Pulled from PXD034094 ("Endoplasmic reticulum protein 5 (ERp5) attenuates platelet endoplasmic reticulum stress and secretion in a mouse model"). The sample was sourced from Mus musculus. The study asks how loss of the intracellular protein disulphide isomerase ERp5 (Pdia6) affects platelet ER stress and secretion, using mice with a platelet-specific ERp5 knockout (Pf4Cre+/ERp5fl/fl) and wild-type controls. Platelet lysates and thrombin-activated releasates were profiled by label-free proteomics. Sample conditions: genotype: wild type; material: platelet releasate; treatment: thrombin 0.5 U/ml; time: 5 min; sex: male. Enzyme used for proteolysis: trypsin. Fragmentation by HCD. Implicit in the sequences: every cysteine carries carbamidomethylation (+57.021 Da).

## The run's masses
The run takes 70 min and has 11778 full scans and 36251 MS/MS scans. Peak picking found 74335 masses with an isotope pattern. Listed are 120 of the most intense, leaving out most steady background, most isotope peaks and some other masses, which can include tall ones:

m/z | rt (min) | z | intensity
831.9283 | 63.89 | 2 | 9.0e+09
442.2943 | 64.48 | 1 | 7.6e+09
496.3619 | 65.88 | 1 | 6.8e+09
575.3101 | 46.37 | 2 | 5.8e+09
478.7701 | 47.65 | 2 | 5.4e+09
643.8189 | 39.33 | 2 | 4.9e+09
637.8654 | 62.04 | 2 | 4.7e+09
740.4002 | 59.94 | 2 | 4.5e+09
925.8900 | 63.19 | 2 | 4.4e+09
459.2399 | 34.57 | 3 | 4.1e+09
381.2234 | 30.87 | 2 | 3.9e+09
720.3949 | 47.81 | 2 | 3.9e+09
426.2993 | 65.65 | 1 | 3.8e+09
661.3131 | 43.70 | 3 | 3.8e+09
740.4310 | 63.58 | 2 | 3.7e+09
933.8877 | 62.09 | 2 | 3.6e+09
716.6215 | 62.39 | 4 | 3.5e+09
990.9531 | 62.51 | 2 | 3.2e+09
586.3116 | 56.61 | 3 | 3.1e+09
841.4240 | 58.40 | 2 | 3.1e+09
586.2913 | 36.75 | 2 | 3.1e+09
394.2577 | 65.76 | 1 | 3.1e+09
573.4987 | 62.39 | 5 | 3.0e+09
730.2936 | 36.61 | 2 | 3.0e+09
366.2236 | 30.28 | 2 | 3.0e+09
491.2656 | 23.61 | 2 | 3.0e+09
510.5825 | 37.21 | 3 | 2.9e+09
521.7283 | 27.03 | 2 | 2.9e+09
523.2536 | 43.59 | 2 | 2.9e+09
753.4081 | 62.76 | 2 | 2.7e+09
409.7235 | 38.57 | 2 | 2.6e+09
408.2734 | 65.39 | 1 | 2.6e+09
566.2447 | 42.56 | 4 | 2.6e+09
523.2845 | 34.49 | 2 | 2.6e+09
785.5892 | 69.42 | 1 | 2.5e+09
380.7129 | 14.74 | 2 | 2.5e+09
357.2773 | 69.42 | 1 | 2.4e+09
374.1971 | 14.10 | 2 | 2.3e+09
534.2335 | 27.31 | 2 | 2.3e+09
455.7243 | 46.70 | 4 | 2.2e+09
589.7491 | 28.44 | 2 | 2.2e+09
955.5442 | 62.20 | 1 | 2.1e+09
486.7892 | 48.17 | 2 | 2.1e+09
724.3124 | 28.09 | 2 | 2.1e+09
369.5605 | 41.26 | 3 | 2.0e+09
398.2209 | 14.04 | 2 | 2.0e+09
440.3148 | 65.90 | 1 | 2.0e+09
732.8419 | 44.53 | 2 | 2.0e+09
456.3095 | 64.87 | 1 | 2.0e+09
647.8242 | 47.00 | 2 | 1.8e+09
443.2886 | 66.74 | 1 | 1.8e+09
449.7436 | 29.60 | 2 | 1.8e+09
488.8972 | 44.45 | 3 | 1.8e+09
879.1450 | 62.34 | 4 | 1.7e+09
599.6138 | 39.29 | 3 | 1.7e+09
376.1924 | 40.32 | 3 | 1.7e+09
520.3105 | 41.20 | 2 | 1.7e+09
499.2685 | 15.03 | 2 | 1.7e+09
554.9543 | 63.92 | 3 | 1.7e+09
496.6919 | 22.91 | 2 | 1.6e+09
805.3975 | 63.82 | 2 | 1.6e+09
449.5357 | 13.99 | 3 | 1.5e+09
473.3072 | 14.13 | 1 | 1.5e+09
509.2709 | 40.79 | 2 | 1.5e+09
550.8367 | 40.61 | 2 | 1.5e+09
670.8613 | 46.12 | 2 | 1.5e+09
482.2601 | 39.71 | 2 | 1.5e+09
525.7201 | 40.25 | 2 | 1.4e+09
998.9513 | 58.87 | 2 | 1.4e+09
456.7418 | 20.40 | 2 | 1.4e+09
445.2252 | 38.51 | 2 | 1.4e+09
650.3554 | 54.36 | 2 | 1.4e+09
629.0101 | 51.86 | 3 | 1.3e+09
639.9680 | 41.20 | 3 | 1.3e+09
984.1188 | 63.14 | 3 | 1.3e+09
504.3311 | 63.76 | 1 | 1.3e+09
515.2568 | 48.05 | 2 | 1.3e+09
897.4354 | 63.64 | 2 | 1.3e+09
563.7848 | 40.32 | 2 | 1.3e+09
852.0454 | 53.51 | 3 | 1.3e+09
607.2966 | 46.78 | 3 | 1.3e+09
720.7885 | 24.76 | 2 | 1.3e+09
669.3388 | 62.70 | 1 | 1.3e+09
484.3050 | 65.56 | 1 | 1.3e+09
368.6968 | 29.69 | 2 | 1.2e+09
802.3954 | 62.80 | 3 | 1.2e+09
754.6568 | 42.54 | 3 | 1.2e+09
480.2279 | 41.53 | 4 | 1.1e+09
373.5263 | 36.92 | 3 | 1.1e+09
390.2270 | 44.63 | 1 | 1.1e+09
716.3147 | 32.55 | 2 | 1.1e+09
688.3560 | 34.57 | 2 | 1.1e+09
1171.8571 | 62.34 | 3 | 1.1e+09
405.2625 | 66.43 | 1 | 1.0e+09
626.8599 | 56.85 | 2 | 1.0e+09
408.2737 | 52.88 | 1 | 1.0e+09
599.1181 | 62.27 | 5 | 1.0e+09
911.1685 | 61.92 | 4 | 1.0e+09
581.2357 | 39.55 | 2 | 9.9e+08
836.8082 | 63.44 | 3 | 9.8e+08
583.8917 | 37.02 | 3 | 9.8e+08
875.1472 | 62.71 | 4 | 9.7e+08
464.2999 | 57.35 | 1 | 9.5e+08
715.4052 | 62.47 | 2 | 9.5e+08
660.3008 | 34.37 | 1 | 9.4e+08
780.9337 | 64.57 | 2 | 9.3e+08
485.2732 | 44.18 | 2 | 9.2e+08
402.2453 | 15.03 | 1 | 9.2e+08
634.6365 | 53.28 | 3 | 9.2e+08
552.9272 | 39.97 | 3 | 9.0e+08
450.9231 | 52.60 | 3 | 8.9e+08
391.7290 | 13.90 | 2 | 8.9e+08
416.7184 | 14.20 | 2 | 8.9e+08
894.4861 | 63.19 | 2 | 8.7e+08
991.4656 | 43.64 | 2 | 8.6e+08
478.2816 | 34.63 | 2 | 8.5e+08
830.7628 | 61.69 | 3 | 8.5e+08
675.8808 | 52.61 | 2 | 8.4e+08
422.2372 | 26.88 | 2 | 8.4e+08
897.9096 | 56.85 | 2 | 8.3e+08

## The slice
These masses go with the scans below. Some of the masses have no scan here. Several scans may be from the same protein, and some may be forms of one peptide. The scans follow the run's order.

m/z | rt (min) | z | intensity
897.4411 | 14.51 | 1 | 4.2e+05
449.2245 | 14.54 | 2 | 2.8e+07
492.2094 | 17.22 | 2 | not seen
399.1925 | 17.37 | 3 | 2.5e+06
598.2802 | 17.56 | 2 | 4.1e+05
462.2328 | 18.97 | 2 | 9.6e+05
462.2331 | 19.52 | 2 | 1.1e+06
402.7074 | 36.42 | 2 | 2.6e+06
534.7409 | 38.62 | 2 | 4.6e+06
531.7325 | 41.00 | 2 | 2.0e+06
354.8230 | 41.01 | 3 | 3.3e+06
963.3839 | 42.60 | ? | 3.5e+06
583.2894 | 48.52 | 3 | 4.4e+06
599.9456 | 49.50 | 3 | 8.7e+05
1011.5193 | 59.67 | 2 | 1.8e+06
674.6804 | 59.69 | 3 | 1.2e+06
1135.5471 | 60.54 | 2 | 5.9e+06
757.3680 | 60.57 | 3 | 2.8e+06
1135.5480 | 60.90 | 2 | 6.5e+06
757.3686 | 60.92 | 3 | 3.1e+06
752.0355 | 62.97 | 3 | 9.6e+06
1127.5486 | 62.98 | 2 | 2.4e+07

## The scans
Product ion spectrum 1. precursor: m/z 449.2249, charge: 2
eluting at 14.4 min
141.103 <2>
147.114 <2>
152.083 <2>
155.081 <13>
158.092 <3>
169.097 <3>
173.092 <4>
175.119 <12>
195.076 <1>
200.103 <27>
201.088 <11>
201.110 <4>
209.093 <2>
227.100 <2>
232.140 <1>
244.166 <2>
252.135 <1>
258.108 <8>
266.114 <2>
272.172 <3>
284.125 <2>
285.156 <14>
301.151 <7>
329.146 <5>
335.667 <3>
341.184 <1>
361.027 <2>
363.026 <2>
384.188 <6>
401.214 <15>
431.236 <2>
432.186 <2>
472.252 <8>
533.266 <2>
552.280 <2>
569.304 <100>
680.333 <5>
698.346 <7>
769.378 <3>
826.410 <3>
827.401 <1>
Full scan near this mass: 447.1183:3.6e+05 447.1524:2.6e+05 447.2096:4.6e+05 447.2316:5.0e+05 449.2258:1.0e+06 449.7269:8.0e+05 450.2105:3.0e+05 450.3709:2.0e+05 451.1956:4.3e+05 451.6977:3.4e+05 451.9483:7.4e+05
Assigned peaks:
175.119  y1
401.214  y3
472.252  y4
569.304  y5
285.156  y5²⁺
698.346  y6
769.378  y7
826.410  y8
200.103  b3
329.146  b4
158.092  y1-NH3
384.188  y3-NH3
552.280  y5-NH3
680.333  y6-H2O
301.151  a4
141.103  internal PA-CO
169.097  internal PA
173.092  internal AE-CO
201.088  internal AE
258.108  internal GAE
Candidates, best first:
1. AGAEPAPER - 99%
Source protein: Kininogen, LMW (Q7M084)

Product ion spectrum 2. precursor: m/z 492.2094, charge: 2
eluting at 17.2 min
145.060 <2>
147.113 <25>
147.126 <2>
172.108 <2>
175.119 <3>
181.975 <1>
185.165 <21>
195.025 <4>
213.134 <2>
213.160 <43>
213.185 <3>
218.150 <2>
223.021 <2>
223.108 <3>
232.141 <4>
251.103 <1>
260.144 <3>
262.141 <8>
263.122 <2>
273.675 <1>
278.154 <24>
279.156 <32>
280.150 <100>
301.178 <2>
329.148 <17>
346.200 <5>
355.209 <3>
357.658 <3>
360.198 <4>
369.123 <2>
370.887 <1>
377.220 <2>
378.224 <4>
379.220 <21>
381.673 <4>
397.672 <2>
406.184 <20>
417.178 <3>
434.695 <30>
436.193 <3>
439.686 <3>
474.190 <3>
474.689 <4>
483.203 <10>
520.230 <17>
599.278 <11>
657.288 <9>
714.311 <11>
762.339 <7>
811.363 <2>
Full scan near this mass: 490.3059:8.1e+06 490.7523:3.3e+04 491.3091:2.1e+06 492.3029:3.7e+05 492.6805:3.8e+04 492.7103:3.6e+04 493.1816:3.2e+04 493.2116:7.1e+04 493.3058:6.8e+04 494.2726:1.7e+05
Assigned peaks:
175.119  y1
232.141  y2
360.198  y3
520.230  y4
657.288  y5
329.148  y5²⁺
714.311  y6
357.658  y6²⁺
811.363  y7
406.184  y7²⁺
434.695  y8²⁺
397.672  y7-NH3²⁺
145.060  a2
483.203  prec-H2O²⁺
Candidates, best first:
1. DGPGHCQGR - 99%
Source protein: CD5 antigen-like (Cd5l, Q9QWK4)

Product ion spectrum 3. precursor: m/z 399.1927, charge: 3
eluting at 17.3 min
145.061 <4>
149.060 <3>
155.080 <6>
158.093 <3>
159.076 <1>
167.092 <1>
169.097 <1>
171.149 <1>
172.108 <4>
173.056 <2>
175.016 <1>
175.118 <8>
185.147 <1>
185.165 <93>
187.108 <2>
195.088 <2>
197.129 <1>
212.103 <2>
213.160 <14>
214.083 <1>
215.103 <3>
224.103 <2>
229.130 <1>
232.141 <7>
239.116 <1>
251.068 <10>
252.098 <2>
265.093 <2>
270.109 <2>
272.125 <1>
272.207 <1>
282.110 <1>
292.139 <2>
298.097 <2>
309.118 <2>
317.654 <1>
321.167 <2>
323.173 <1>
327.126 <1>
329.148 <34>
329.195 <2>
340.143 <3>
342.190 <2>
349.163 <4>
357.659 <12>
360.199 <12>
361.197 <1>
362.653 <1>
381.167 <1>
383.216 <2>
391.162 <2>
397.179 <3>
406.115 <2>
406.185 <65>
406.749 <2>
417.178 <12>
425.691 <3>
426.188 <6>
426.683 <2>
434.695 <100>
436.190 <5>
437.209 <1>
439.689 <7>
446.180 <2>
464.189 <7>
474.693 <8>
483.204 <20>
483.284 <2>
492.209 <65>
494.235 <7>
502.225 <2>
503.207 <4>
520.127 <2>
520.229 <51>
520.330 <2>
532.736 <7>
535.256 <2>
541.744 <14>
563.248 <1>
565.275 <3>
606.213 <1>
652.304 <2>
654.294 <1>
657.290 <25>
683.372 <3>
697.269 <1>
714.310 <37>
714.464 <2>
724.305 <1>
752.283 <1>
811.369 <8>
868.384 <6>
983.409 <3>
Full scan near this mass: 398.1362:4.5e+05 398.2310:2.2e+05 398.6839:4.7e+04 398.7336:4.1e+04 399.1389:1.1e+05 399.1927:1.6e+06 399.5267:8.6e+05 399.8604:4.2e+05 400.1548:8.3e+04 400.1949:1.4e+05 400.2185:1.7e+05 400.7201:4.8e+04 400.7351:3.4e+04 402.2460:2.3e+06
Against scan 2, the neutral mass is about 212.15 Da heavier. Shared peaks include that scan's y4, y5, y5²⁺, y6, y6²⁺, y7, y7²⁺ and y8²⁺.
Assigned peaks:
175.118  y1
232.141  y2
360.199  y3
520.229  y4
657.290  y5
329.148  y5²⁺
714.310  y6
357.659  y6²⁺
811.369  y7
406.185  y7²⁺
868.384  y8
434.695  y8²⁺
983.409  y9
492.209  y9²⁺
541.744  y10²⁺
213.160  b2
158.093  y1-NH3
342.190  y3-H2O
503.207  y4-NH3
483.204  y9-H2O²⁺
532.736  y10-H2O²⁺
502.225  b10-H2O²⁺
185.165  a2
145.061  internal DG-CO
155.080  internal GP
167.092  internal GH-CO
173.056  internal DG
187.108  internal VD-CO
195.088  internal GH
212.103  internal GPG
215.103  internal VD
270.109  internal DGP
272.125  internal VDG
292.139  internal PGH
298.097  internal HC
349.163  internal GPGH
Candidates, best first:
1. LVDGPGHCQGR - 99%
Source protein: CD5 antigen-like (Cd5l, Q9QWK4)

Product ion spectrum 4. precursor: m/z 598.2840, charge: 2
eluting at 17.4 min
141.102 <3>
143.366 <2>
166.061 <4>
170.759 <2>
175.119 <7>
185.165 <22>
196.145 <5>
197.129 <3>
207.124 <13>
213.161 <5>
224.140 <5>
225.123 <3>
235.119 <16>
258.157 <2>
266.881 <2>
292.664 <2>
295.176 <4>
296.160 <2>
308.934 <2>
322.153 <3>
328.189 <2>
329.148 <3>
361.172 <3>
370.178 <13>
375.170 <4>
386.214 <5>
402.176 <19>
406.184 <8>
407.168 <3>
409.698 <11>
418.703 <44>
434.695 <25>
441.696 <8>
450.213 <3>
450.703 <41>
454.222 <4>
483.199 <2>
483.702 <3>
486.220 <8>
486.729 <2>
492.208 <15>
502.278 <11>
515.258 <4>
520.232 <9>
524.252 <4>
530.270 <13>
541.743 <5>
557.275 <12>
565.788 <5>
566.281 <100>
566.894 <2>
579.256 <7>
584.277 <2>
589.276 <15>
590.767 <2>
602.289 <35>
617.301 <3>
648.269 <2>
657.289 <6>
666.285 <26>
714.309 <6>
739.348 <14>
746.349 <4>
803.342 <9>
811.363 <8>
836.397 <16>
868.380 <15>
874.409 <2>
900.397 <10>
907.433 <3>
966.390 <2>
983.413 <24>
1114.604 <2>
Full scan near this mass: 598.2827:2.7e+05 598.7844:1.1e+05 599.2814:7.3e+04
Same neutral mass as scan 3, in a different charge state and at about the same time. Recurring here: scan 3's y6, y7, y7²⁺, y8, y8²⁺, y9, y9²⁺ and y10²⁺.
Assigned peaks:
175.119  y1
520.232  y4
657.289  y5
329.148  y5²⁺
714.309  y6
811.363  y7
406.184  y7²⁺
868.380  y8
434.695  y8²⁺
983.413  y9
492.208  y9²⁺
541.743  y10²⁺
213.161  b2
328.189  b3
966.390  y9-NH3
483.199  y9-H2O²⁺
185.165  a2
589.276  prec-H2O²⁺
483.702  y9-H2O²⁺+i
Candidates, best first:
1. LVDGPGHCQGR - 99%
Source protein: CD5 antigen-like (Cd5l, Q9QWK4)

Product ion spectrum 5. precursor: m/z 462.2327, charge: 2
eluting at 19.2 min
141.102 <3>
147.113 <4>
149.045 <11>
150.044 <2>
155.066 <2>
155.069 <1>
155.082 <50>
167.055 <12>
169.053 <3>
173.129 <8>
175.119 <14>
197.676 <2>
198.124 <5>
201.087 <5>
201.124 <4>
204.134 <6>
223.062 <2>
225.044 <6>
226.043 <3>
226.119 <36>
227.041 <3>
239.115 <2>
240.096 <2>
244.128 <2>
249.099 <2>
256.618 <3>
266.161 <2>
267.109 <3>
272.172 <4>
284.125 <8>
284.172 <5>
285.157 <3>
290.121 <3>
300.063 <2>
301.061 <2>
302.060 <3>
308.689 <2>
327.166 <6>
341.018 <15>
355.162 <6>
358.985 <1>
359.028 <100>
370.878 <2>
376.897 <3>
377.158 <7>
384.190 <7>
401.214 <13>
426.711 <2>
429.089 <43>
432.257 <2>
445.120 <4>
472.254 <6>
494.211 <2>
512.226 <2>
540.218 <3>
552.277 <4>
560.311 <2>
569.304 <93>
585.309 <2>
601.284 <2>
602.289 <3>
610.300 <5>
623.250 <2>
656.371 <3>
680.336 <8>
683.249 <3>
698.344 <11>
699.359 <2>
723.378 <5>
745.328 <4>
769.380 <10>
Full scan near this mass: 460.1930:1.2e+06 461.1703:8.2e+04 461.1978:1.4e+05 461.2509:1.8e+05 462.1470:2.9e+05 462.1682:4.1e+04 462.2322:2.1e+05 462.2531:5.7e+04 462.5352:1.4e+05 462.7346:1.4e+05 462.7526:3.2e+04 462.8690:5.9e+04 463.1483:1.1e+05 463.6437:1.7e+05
Against scan 1, this peptide measures about 26.02 Da heavier. The peaks in common include scan 1's y1, y3, y4, y5, y5²⁺, y6 and y7. Moved by the same mass: that scan's b3 to 226.119, b4 to 355.162.
Assigned peaks:
175.119  y1
401.214  y3
472.254  y4
569.304  y5
285.157  y5²⁺
698.344  y6
769.380  y7
155.082  b2
226.119  b3
355.162  b4
384.190  y3-NH3
552.277  y5-NH3
680.336  y6-H2O
602.289  b7-H2O
198.124  a3
327.166  a4
201.087  internal AE
Candidates, best first:
1. (+26)-AGAEPAPER - 85%
Source protein: Kininogen, LMW (Q7M084)

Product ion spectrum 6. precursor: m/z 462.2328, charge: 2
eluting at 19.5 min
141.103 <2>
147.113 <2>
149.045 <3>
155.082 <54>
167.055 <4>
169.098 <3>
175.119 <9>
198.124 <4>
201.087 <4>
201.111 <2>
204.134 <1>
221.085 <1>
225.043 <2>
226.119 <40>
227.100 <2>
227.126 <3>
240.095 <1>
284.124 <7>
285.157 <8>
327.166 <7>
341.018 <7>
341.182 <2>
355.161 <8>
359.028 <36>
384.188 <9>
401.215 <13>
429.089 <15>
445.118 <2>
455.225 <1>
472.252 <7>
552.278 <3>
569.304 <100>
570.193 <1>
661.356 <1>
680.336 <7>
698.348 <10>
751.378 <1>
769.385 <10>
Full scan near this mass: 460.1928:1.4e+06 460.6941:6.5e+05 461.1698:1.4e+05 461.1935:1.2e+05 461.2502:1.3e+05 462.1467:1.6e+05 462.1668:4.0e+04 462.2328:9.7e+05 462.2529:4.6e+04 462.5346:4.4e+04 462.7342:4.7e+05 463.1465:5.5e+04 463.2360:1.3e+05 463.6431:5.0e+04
Same precursor as scan 5 and at about the same time. Shared peaks include that scan's b4, y1, y3, y4, y5, y5²⁺, y6 and y7.
Assigned peaks:
175.119  y1
401.215  y3
472.252  y4
569.304  y5
285.157  y5²⁺
698.348  y6
769.385  y7
155.082  b2
226.119  b3
355.161  b4
384.188  y3-NH3
455.225  y4-NH3
552.278  y5-NH3
680.336  y6-H2O
751.378  y7-H2O
198.124  a3
327.166  a4
141.103  internal PA-CO
169.098  internal PA
201.087  internal AE
Candidates, best first:
1. (+26)-AGAEPAPER - 90%
Source protein: Kininogen, LMW (Q7M084)

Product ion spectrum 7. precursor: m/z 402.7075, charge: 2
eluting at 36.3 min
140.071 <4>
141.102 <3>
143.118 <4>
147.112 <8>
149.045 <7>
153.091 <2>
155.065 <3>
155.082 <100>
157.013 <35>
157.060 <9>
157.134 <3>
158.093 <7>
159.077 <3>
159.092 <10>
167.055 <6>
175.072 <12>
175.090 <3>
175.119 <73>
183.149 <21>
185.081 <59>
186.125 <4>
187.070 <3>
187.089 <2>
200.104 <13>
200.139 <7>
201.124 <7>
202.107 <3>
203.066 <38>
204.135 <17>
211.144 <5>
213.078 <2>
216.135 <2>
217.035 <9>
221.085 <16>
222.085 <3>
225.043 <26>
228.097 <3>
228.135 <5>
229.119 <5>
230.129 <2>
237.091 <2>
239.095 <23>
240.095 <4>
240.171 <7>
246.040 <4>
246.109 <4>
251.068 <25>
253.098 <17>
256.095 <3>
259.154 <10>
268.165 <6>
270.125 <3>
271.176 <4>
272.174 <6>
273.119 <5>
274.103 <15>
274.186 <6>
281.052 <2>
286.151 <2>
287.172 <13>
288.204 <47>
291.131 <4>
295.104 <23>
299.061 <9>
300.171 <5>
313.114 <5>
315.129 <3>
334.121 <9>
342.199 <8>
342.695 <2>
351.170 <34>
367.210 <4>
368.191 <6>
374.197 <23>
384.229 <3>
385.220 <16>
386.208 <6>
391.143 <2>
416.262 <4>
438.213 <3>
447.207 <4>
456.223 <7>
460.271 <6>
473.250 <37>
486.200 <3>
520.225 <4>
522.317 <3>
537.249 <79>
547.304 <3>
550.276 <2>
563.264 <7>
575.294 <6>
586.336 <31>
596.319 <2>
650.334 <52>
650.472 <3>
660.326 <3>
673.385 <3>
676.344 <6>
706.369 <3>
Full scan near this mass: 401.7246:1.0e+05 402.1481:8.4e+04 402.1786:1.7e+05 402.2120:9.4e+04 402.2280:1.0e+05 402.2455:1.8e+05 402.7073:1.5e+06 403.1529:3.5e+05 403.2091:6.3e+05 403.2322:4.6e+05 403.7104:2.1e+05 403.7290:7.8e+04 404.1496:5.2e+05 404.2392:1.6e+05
Assigned peaks:
147.112  y1
204.135  y2
351.170  y3
537.249  y4
650.334  y5
374.197  y6²⁺
155.082  b2
268.165  b3
186.125  y2-H2O
287.172  y3-CH4SO
473.250  y4-CH4SO
520.225  y4-NH3
586.336  y5-CH4SO
342.199  y6-CH4SO²⁺
240.171  a3
391.143  internal WM(ox)G
447.207  internal IWM(ox)
159.092  immonium W
Candidates, best first:
1. GPIWM(ox)GK - 99%
Source protein: CD5 antigen-like (Cd5l, Q9QWK4)

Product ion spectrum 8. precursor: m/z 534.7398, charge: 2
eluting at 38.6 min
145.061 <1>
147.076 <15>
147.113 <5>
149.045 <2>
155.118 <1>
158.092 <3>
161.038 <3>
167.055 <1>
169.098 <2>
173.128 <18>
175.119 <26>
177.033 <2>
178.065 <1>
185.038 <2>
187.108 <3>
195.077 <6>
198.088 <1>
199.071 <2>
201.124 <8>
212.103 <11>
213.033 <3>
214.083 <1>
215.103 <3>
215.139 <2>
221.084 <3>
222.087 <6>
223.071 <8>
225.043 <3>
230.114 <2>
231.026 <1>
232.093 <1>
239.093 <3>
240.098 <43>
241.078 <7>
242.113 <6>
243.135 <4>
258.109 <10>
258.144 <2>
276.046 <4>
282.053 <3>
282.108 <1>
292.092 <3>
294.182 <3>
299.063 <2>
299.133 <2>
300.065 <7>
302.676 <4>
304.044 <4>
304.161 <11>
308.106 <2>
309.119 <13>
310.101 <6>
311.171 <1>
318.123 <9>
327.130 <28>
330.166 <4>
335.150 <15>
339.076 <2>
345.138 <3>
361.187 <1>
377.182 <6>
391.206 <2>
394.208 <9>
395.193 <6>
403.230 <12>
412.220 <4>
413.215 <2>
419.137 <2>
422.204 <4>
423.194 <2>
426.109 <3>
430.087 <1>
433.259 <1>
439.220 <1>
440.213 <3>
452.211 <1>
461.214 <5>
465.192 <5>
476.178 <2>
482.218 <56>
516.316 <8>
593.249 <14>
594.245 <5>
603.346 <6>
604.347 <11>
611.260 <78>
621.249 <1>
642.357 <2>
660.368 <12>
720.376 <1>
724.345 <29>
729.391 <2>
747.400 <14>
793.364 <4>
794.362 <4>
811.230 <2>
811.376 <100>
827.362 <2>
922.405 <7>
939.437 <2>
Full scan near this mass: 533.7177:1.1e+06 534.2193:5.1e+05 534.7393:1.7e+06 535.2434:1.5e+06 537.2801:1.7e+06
Assigned peaks:
175.119  y1
335.150  y2
482.218  y3
611.260  y4
724.345  y5
811.376  y6
939.437  y7
258.109  b2
345.138  b3
158.092  y1-NH3
318.123  y2-NH3
465.192  y3-NH3
593.249  y4-H2O
793.364  y6-H2O
922.405  y7-NH3
461.214  y7-H2O²⁺
240.098  b2-H2O
327.130  b3-H2O
440.213  b4-H2O
230.114  a2
173.128  internal SL-CO
201.124  internal SL
215.139  internal LE-CO
243.135  internal LE
308.106  internal FC
330.166  internal SLE
794.362  y6-H2O+i
Candidates, best first:
1. EQSLEFCR - 99%
Source protein: CD5 antigen-like (Cd5l, Q9QWK4)

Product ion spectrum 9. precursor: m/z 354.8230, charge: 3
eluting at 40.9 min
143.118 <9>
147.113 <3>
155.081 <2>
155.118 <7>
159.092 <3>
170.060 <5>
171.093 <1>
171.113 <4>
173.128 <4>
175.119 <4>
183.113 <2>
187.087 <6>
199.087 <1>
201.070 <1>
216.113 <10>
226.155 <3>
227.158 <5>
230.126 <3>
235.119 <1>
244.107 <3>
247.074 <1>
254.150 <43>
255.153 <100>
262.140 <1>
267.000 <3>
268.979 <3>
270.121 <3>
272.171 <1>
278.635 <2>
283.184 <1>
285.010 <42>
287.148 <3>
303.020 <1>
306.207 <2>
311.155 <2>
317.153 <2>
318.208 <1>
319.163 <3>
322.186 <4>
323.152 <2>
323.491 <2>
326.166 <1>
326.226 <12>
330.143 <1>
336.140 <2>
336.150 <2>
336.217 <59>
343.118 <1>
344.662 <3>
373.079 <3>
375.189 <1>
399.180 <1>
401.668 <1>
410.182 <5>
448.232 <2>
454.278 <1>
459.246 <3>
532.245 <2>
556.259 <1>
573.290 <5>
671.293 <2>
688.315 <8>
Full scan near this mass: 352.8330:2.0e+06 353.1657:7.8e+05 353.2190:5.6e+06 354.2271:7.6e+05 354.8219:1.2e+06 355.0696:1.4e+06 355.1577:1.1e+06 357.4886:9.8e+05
Assigned peaks:
175.119  y1
322.186  y2
459.246  y3
230.126  y3²⁺
573.290  y4
287.148  y4²⁺
688.315  y5
344.662  y5²⁺
410.182  y6²⁺
244.107  b2
556.259  y4-NH3
278.635  y4-NH3²⁺
671.293  y5-NH3
336.150  y5-NH3²⁺
401.668  y6-NH3²⁺
216.113  a2
159.092  immonium W
Candidates, best first:
1. GWMDNHFR - 90%
Source protein: Apolipoprotein C-III (Apoc3, P33622)

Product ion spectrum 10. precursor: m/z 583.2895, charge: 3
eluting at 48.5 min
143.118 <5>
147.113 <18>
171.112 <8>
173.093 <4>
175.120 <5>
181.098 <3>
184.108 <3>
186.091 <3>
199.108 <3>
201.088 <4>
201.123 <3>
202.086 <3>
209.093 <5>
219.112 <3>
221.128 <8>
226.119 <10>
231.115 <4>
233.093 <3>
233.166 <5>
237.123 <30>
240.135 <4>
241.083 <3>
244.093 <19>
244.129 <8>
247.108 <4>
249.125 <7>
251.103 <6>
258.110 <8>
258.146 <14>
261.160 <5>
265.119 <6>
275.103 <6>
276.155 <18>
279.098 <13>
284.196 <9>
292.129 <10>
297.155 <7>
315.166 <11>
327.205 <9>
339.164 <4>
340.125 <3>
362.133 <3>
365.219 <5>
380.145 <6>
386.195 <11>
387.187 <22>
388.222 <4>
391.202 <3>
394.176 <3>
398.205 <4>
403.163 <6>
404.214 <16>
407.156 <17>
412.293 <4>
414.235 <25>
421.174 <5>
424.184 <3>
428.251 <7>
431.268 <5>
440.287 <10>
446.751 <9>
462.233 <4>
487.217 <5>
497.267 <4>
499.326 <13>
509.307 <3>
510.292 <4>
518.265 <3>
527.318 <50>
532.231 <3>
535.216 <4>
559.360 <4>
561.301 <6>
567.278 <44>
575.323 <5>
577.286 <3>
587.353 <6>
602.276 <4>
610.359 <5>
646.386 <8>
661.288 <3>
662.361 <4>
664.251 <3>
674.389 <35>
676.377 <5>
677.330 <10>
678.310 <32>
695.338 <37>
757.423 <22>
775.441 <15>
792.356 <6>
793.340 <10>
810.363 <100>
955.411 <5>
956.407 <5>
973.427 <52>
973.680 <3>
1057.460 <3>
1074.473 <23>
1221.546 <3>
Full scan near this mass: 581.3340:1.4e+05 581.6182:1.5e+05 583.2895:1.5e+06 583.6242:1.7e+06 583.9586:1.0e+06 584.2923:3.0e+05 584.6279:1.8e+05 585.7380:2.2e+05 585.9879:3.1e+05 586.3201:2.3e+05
Assigned peaks:
147.113  y1
276.155  y2
404.214  y3
567.278  y4
695.338  y5
810.363  y6
973.427  y7
487.217  y7²⁺
1074.473  y8
1221.546  y9
244.129  b2
315.166  b3
414.235  b4
527.318  b5
674.389  b6
775.441  b7
388.222  b7²⁺
258.146  y2-H2O
387.187  y3-NH3
677.330  y5-H2O
678.310  y5-NH3
339.164  y5-H2O²⁺
792.356  y6-H2O
793.340  y6-NH3
955.411  y7-H2O
956.407  y7-NH3
602.276  y9-H2O²⁺
226.119  b2-H2O
297.155  b3-H2O
199.108  b4-NH3²⁺
509.307  b5-H2O
510.292  b5-NH3
757.423  b7-H2O
518.265  b9-H2O²⁺
499.326  a5
577.286  prec-H2O³⁺
143.118  internal AV-CO
171.112  internal AV
221.128  internal FT-CO
231.115  internal FT-H2O
233.166  internal LF-CO
237.123  internal TY-CO
244.093  internal DQ
247.108  internal TY-H2O
249.125  internal FT
251.103  internal YD-CO
258.110  internal QE
261.160  internal LF
265.119  internal TY
279.098  internal YD
284.196  internal AVL
292.129  internal QY
362.133  internal TYD-H2O
380.145  internal TYD
403.163  internal YQE-H2O
407.156  internal YDQ
412.293  internal KAVL
421.174  internal YQE
431.268  internal AVLF
535.216  internal DQYQ
Candidates, best first:
1. DKAVLFTYDQYQEK - 99%
Source protein: Adiponectin (Adipoq, Q60994)

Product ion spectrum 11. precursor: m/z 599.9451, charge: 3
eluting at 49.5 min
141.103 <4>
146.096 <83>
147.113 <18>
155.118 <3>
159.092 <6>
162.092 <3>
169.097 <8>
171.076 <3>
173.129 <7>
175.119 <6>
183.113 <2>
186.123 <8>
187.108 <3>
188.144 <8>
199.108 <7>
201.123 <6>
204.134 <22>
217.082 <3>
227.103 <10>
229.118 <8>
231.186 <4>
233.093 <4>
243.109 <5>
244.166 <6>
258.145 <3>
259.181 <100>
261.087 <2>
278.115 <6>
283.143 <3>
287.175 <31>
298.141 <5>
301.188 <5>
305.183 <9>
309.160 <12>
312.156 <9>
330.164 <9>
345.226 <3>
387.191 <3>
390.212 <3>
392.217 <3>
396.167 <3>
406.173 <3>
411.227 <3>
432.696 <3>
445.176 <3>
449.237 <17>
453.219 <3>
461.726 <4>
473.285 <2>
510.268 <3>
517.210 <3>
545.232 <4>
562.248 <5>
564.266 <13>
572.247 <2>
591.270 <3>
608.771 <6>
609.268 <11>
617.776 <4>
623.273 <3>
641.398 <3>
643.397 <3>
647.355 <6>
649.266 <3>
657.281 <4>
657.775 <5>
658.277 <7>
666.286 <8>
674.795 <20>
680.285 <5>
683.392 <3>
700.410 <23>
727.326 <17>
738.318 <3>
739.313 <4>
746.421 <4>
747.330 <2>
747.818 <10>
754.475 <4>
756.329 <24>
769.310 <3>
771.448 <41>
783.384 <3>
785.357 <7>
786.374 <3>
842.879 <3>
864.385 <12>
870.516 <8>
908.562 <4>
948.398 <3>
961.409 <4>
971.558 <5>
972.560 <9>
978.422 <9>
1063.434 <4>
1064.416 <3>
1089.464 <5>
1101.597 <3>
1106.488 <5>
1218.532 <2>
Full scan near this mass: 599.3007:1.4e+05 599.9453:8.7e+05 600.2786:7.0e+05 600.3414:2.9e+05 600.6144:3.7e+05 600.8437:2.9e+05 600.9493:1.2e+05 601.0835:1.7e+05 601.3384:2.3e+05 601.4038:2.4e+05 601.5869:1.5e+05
Assigned peaks:
147.113  y1
204.134  y2
305.183  y3
392.217  y4
449.237  y5
564.266  y6
727.326  y7
864.385  y8
432.696  y8²⁺
978.422  y9
1106.488  y10
674.795  y12²⁺
756.329  y13²⁺
287.175  b2
617.776  b9²⁺
747.330  b12²⁺
186.123  y2-H2O
187.108  y2-NH3
961.409  y9-NH3
1089.464  y10-NH3
545.232  y10-NH3²⁺
747.818  y13-NH3²⁺
608.771  b9-H2O²⁺
609.268  b9-NH3²⁺
666.286  b10-H2O²⁺
738.318  b12-H2O²⁺
259.181  a2
243.109  internal NQ
278.115  internal YN
406.173  internal YNQ
Candidates, best first:
1. (+26)-IFYNQQNHYDGSTGK - 80%
Source protein: Adiponectin (Adipoq, Q60994), if the peptide is right

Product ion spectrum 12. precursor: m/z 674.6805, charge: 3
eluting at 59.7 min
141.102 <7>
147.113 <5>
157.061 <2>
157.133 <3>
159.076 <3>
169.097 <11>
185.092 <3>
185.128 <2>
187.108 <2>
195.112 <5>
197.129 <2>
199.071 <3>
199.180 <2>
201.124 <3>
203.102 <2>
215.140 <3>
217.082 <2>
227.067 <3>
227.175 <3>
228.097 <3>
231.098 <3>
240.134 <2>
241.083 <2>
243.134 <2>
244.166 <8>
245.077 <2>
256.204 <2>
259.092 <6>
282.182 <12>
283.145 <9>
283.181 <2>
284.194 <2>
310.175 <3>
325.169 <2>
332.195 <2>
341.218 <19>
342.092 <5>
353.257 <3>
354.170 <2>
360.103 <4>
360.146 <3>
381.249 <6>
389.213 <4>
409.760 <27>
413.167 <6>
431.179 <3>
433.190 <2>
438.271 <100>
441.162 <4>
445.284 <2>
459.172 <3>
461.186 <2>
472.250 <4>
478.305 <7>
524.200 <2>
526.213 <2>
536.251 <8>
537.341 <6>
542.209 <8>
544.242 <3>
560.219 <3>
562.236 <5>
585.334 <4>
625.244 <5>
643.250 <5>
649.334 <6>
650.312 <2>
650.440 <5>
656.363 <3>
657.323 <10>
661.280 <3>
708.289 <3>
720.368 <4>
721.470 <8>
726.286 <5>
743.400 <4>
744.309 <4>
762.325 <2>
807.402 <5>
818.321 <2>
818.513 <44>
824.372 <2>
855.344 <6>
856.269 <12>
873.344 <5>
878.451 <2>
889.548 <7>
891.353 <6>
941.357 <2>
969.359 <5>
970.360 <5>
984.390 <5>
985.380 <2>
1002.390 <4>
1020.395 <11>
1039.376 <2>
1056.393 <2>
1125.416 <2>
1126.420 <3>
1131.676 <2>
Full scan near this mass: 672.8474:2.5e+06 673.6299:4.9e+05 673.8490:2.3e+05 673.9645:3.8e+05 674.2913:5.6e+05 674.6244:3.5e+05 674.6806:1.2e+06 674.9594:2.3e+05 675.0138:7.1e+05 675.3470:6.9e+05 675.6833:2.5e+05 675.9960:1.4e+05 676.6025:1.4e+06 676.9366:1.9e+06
Assigned peaks:
147.113  y1
244.166  y2
341.218  y3
438.271  y4
537.341  y5
818.513  y8
409.760  y8²⁺
889.548  y9
445.284  y9²⁺
1131.676  y11
245.077  b2
360.103  b3
459.172  b4
560.219  b5
891.353  b8
1020.395  b9
227.067  b2-H2O
342.092  b3-H2O
441.162  b4-H2O
542.209  b5-H2O
643.250  b6-H2O
744.309  b7-H2O
873.344  b8-H2O
1002.390  b9-H2O
217.082  a2
431.179  a4
141.102  internal AP-CO
157.133  internal LA-CO
169.097  internal AP
185.092  internal TT-H2O
185.128  internal LA
195.112  internal PP
197.129  internal VP
201.124  internal VT
203.102  internal TT
215.140  internal EL-CO
231.098  internal TE
240.134  internal APA
241.083  internal EE-H2O
243.134  internal EL
259.092  internal EE
282.182  internal LAP
381.249  internal PALV
433.190  internal TTTE
461.186  internal TTEE
478.305  internal PALVP
Candidates, best first:
1. EDDVTTTEELAPALVPPPK - 99%
Source protein: Adiponectin (Adipoq, Q60994)

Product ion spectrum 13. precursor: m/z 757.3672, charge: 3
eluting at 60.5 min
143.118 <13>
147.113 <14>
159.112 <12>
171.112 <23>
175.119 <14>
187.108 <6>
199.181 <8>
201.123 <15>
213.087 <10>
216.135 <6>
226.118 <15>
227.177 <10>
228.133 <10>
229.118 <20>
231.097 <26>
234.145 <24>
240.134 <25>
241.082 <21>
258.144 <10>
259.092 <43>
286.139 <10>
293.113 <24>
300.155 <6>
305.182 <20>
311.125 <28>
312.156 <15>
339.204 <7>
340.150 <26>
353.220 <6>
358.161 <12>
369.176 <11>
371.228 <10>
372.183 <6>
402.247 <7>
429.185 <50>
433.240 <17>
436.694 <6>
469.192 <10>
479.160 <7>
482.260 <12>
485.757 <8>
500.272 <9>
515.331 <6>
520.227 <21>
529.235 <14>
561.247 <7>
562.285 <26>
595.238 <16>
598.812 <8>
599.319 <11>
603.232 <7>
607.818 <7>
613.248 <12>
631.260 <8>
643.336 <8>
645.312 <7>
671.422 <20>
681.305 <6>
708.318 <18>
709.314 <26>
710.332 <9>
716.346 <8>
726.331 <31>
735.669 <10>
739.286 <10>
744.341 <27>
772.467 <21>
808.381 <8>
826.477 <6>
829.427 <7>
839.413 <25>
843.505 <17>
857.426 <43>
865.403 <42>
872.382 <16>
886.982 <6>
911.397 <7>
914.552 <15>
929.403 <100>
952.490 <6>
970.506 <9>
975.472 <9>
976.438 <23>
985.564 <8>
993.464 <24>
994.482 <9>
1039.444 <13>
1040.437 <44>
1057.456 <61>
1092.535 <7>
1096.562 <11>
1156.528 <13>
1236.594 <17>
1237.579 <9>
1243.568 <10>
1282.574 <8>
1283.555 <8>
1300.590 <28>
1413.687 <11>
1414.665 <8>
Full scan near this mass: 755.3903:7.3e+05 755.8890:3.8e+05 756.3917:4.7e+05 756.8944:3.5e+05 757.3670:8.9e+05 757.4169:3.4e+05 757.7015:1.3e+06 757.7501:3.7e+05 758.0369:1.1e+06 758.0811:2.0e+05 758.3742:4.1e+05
Assigned peaks:
147.113  y1
234.145  y2
305.182  y3
433.240  y4
562.285  y5
709.314  y6
872.382  y7
436.694  y7²⁺
929.403  y8
1057.456  y9
529.235  y9²⁺
1156.528  y10
1243.568  y11
1300.590  y12
259.092  b2
358.161  b3
631.260  b6
744.341  b7
857.426  b8
970.506  b9
216.135  y2-H2O
808.381  y7-CH4SO
865.403  y8-CH4SO
911.397  y8-H2O
993.464  y9-CH4SO
1039.444  y9-H2O
1040.437  y9-NH3
520.227  y9-H2O²⁺
1092.535  y10-CH4SO
1282.574  y12-H2O
1283.555  y12-NH3
241.082  b2-H2O
340.150  b3-H2O
469.192  b4-H2O
613.248  b6-H2O
726.331  b7-H2O
839.413  b8-H2O
952.490  b9-H2O
1096.562  b11-H2O
231.097  a2
716.346  a7
829.427  a8
143.118  internal LG-CO
159.112  internal SV-CO
171.112  internal LG
187.108  internal SV
199.181  internal LL-CO
201.123  internal SL
227.177  internal LL
228.133  internal VQ
229.118  internal EV
240.134  internal GSL-H2O
258.144  internal GSL
286.139  internal VEG
371.228  internal GSLL
Candidates, best first:
1. EEVEGSLLLGSVQGYM(ox)EQASK - 99%
Source protein: Apolipoprotein C-III (Apoc3, P33622)

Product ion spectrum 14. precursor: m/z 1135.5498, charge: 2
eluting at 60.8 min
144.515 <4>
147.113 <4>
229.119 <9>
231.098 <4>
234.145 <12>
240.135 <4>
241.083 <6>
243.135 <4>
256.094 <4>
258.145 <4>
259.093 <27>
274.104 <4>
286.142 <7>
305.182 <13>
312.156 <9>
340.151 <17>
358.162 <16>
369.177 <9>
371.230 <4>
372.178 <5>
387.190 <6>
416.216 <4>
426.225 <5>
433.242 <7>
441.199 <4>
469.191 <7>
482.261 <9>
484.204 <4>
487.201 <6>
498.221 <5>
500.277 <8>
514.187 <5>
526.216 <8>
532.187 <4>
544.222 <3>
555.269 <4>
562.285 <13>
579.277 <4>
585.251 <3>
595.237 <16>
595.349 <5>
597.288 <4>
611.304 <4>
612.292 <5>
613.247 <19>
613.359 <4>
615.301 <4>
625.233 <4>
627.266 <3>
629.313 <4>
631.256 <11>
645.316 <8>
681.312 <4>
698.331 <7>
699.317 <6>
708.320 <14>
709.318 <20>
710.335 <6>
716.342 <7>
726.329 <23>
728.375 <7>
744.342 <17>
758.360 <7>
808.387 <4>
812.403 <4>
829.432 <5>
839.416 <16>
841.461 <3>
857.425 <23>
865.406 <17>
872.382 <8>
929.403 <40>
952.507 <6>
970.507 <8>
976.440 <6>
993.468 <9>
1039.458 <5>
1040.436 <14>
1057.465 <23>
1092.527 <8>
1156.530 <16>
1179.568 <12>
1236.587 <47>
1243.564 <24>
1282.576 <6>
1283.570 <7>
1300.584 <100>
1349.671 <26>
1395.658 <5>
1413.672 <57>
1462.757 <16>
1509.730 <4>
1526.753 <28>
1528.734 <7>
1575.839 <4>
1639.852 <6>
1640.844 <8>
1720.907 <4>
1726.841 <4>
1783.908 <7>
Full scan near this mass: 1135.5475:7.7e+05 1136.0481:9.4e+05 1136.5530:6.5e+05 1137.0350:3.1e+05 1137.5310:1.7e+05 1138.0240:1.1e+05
Same neutral mass as scan 13, at another charge and at about the same time. Recurring here: that scan's y5, y6, y7, y8, y9, y10, y11 and y12.
Assigned peaks:
147.113  y1
234.145  y2
305.182  y3
433.242  y4
562.285  y5
709.318  y6
872.382  y7
929.403  y8
1057.465  y9
1156.530  y10
1243.564  y11
1300.584  y12
1413.672  y13
1526.753  y14
1639.852  y15
1783.908  y17
259.093  b2
358.162  b3
487.201  b4
544.222  b5
631.256  b6
744.342  b7
857.425  b8
970.507  b9
416.216  y4-NH3
645.316  y6-CH4SO
808.387  y7-CH4SO
865.406  y8-CH4SO
993.468  y9-CH4SO
1039.458  y9-H2O
1040.436  y9-NH3
1092.527  y10-CH4SO
1179.568  y11-CH4SO
1236.587  y12-CH4SO
1282.576  y12-H2O
1283.570  y12-NH3
1349.671  y13-CH4SO
1395.658  y13-H2O
698.331  y13-H2O²⁺
1462.757  y14-CH4SO
1509.730  y14-NH3
1575.839  y15-CH4SO
241.083  b2-H2O
340.151  b3-H2O
469.191  b4-H2O
526.216  b5-H2O
613.247  b6-H2O
726.329  b7-H2O
839.416  b8-H2O
952.507  b9-H2O
231.098  a2
716.342  a7
829.432  a8
229.119  internal EV
240.135  internal GSL-H2O
256.094  internal EGS-H2O
258.145  internal GSL
274.104  internal EGS
286.142  internal VEG
371.230  internal GSLL
387.190  internal EGSL
1640.844  y15+i
Candidates, best first:
1. EEVEGSLLLGSVQGYM(ox)EQASK - 99%
Source protein: Apolipoprotein C-III (Apoc3, P33622)

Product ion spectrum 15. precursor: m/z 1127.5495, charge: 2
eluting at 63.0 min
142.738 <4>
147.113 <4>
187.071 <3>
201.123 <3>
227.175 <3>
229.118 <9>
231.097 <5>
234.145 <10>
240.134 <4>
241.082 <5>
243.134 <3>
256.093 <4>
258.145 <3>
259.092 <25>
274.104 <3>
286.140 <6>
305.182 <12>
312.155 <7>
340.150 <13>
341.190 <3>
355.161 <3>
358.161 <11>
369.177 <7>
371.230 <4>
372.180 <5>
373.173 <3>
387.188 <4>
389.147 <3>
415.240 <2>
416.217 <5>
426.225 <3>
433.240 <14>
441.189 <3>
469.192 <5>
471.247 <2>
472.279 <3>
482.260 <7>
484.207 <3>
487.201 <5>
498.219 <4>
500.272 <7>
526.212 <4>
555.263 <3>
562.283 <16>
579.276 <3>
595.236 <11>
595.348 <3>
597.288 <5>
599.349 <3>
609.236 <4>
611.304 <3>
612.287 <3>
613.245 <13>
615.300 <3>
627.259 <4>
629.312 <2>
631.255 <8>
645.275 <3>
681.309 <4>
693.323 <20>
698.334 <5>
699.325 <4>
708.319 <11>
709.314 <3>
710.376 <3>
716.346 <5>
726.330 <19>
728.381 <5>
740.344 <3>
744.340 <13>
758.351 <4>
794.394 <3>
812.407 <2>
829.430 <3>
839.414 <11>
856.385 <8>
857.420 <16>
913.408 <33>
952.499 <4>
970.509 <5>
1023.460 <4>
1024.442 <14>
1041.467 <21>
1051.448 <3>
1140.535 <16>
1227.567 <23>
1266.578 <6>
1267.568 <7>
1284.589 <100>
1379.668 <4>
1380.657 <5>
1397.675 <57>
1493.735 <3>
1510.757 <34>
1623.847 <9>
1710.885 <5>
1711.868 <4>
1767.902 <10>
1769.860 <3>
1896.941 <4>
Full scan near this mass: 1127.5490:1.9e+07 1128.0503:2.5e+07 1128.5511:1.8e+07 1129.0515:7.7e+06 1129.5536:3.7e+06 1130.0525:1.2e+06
Compared with scan 13, the neutral mass is about 16.00 Da lighter. Recurring here: that scan's b7, b8, b9, y1, y2, y3, y4 and y5. Moved by the same mass: that scan's y6 to 693.323, y7 to 856.385, y8 to 913.408, y9 to 1041.467, y10 to 1140.535.
Assigned peaks:
147.113  y1
234.145  y2
305.182  y3
433.240  y4
562.283  y5
693.323  y6
856.385  y7
913.408  y8
1041.467  y9
1140.535  y10
1227.567  y11
1284.589  y12
1397.675  y13
1510.757  y14
1623.847  y15
1710.885  y16
1767.902  y17
1896.941  y18
259.092  b2
358.161  b3
487.201  b4
631.255  b6
744.340  b7
857.420  b8
970.509  b9
416.217  y4-NH3
1023.460  y9-H2O
1024.442  y9-NH3
1266.578  y12-H2O
1267.568  y12-NH3
1379.668  y13-H2O
1380.657  y13-NH3
1493.735  y14-NH3
241.082  b2-H2O
340.150  b3-H2O
469.192  b4-H2O
526.212  b5-H2O
613.245  b6-H2O
726.330  b7-H2O
839.414  b8-H2O
952.499  b9-H2O
231.097  a2
716.346  a7
829.430  a8
187.071  internal EG
201.123  internal SL
227.175  internal LL
229.118  internal EV
240.134  internal GSL-H2O
256.093  internal EGS-H2O
258.145  internal GSL
274.104  internal EGS
286.140  internal VEG
371.230  internal GSLL
373.173  internal VEGS
387.188  internal EGSL
389.147  internal MEQ
Candidates, best first:
1. EEVEGSLLLGSVQGYMEQASK - 99%
Source protein: Apolipoprotein C-III (Apoc3, P33622)

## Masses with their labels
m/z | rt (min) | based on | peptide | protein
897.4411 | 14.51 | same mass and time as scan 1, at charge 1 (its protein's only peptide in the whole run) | AGAEPAPER | Kininogen, LMW (Q7M084) (rests on one peptide)
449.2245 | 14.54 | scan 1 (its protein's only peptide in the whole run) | AGAEPAPER | Kininogen, LMW (Q7M084) (rests on one peptide)
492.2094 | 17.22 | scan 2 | DGPGHCQGR | Cd5l
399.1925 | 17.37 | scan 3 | LVDGPGHCQGR | Cd5l
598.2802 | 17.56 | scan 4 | LVDGPGHCQGR | Cd5l
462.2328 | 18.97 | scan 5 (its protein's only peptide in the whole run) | (+26)-AGAEPAPER | Kininogen, LMW (Q7M084) (rests on one peptide)
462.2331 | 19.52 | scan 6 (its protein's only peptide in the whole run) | (+26)-AGAEPAPER | Kininogen, LMW (Q7M084) (rests on one peptide)
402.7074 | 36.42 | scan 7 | GPIWM(ox)GK | Cd5l
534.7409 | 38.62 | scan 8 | EQSLEFCR | Cd5l
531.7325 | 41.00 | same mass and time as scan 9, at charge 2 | GWMDNHFR | Apoc3
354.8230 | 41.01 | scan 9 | GWMDNHFR | Apoc3
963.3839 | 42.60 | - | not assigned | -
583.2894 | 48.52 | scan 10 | DKAVLFTYDQYQEK | Adipoq
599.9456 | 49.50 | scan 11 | (+26)-IFYNQQNHYDGSTGK (uncertain) | Adipoq, if the peptide is right
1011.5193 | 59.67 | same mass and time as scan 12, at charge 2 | EDDVTTTEELAPALVPPPK | Adipoq
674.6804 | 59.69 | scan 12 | EDDVTTTEELAPALVPPPK | Adipoq
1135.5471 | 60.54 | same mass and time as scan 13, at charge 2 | EEVEGSLLLGSVQGYM(ox)EQASK | Apoc3
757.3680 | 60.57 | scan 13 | EEVEGSLLLGSVQGYM(ox)EQASK | Apoc3
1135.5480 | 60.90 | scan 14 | EEVEGSLLLGSVQGYM(ox)EQASK | Apoc3
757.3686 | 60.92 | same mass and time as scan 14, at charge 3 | EEVEGSLLLGSVQGYM(ox)EQASK | Apoc3
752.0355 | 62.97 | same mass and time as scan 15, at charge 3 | EEVEGSLLLGSVQGYMEQASK | Apoc3
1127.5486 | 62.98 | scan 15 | EEVEGSLLLGSVQGYMEQASK | Apoc3

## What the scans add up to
- Scans 2, 3, 4, 7 and 8: 4 peptides of CD5 antigen-like (Cd5l, Q9QWK4). These scans cover residues 143-153, 202-208 and 321-328 of its 352 residues.
- Scans 9, 13, 14 and 15: 2 peptides of Apolipoprotein C-III (Apoc3, P33622). These scans cover residues 21-41 and 61-68 of its 99 residues.
- Scans 10 and 12: 2 peptides of Adiponectin (Adipoq, Q60994). These scans cover residues 18-36 and 182-195 of its 247 residues. Scan 11 may belong here too.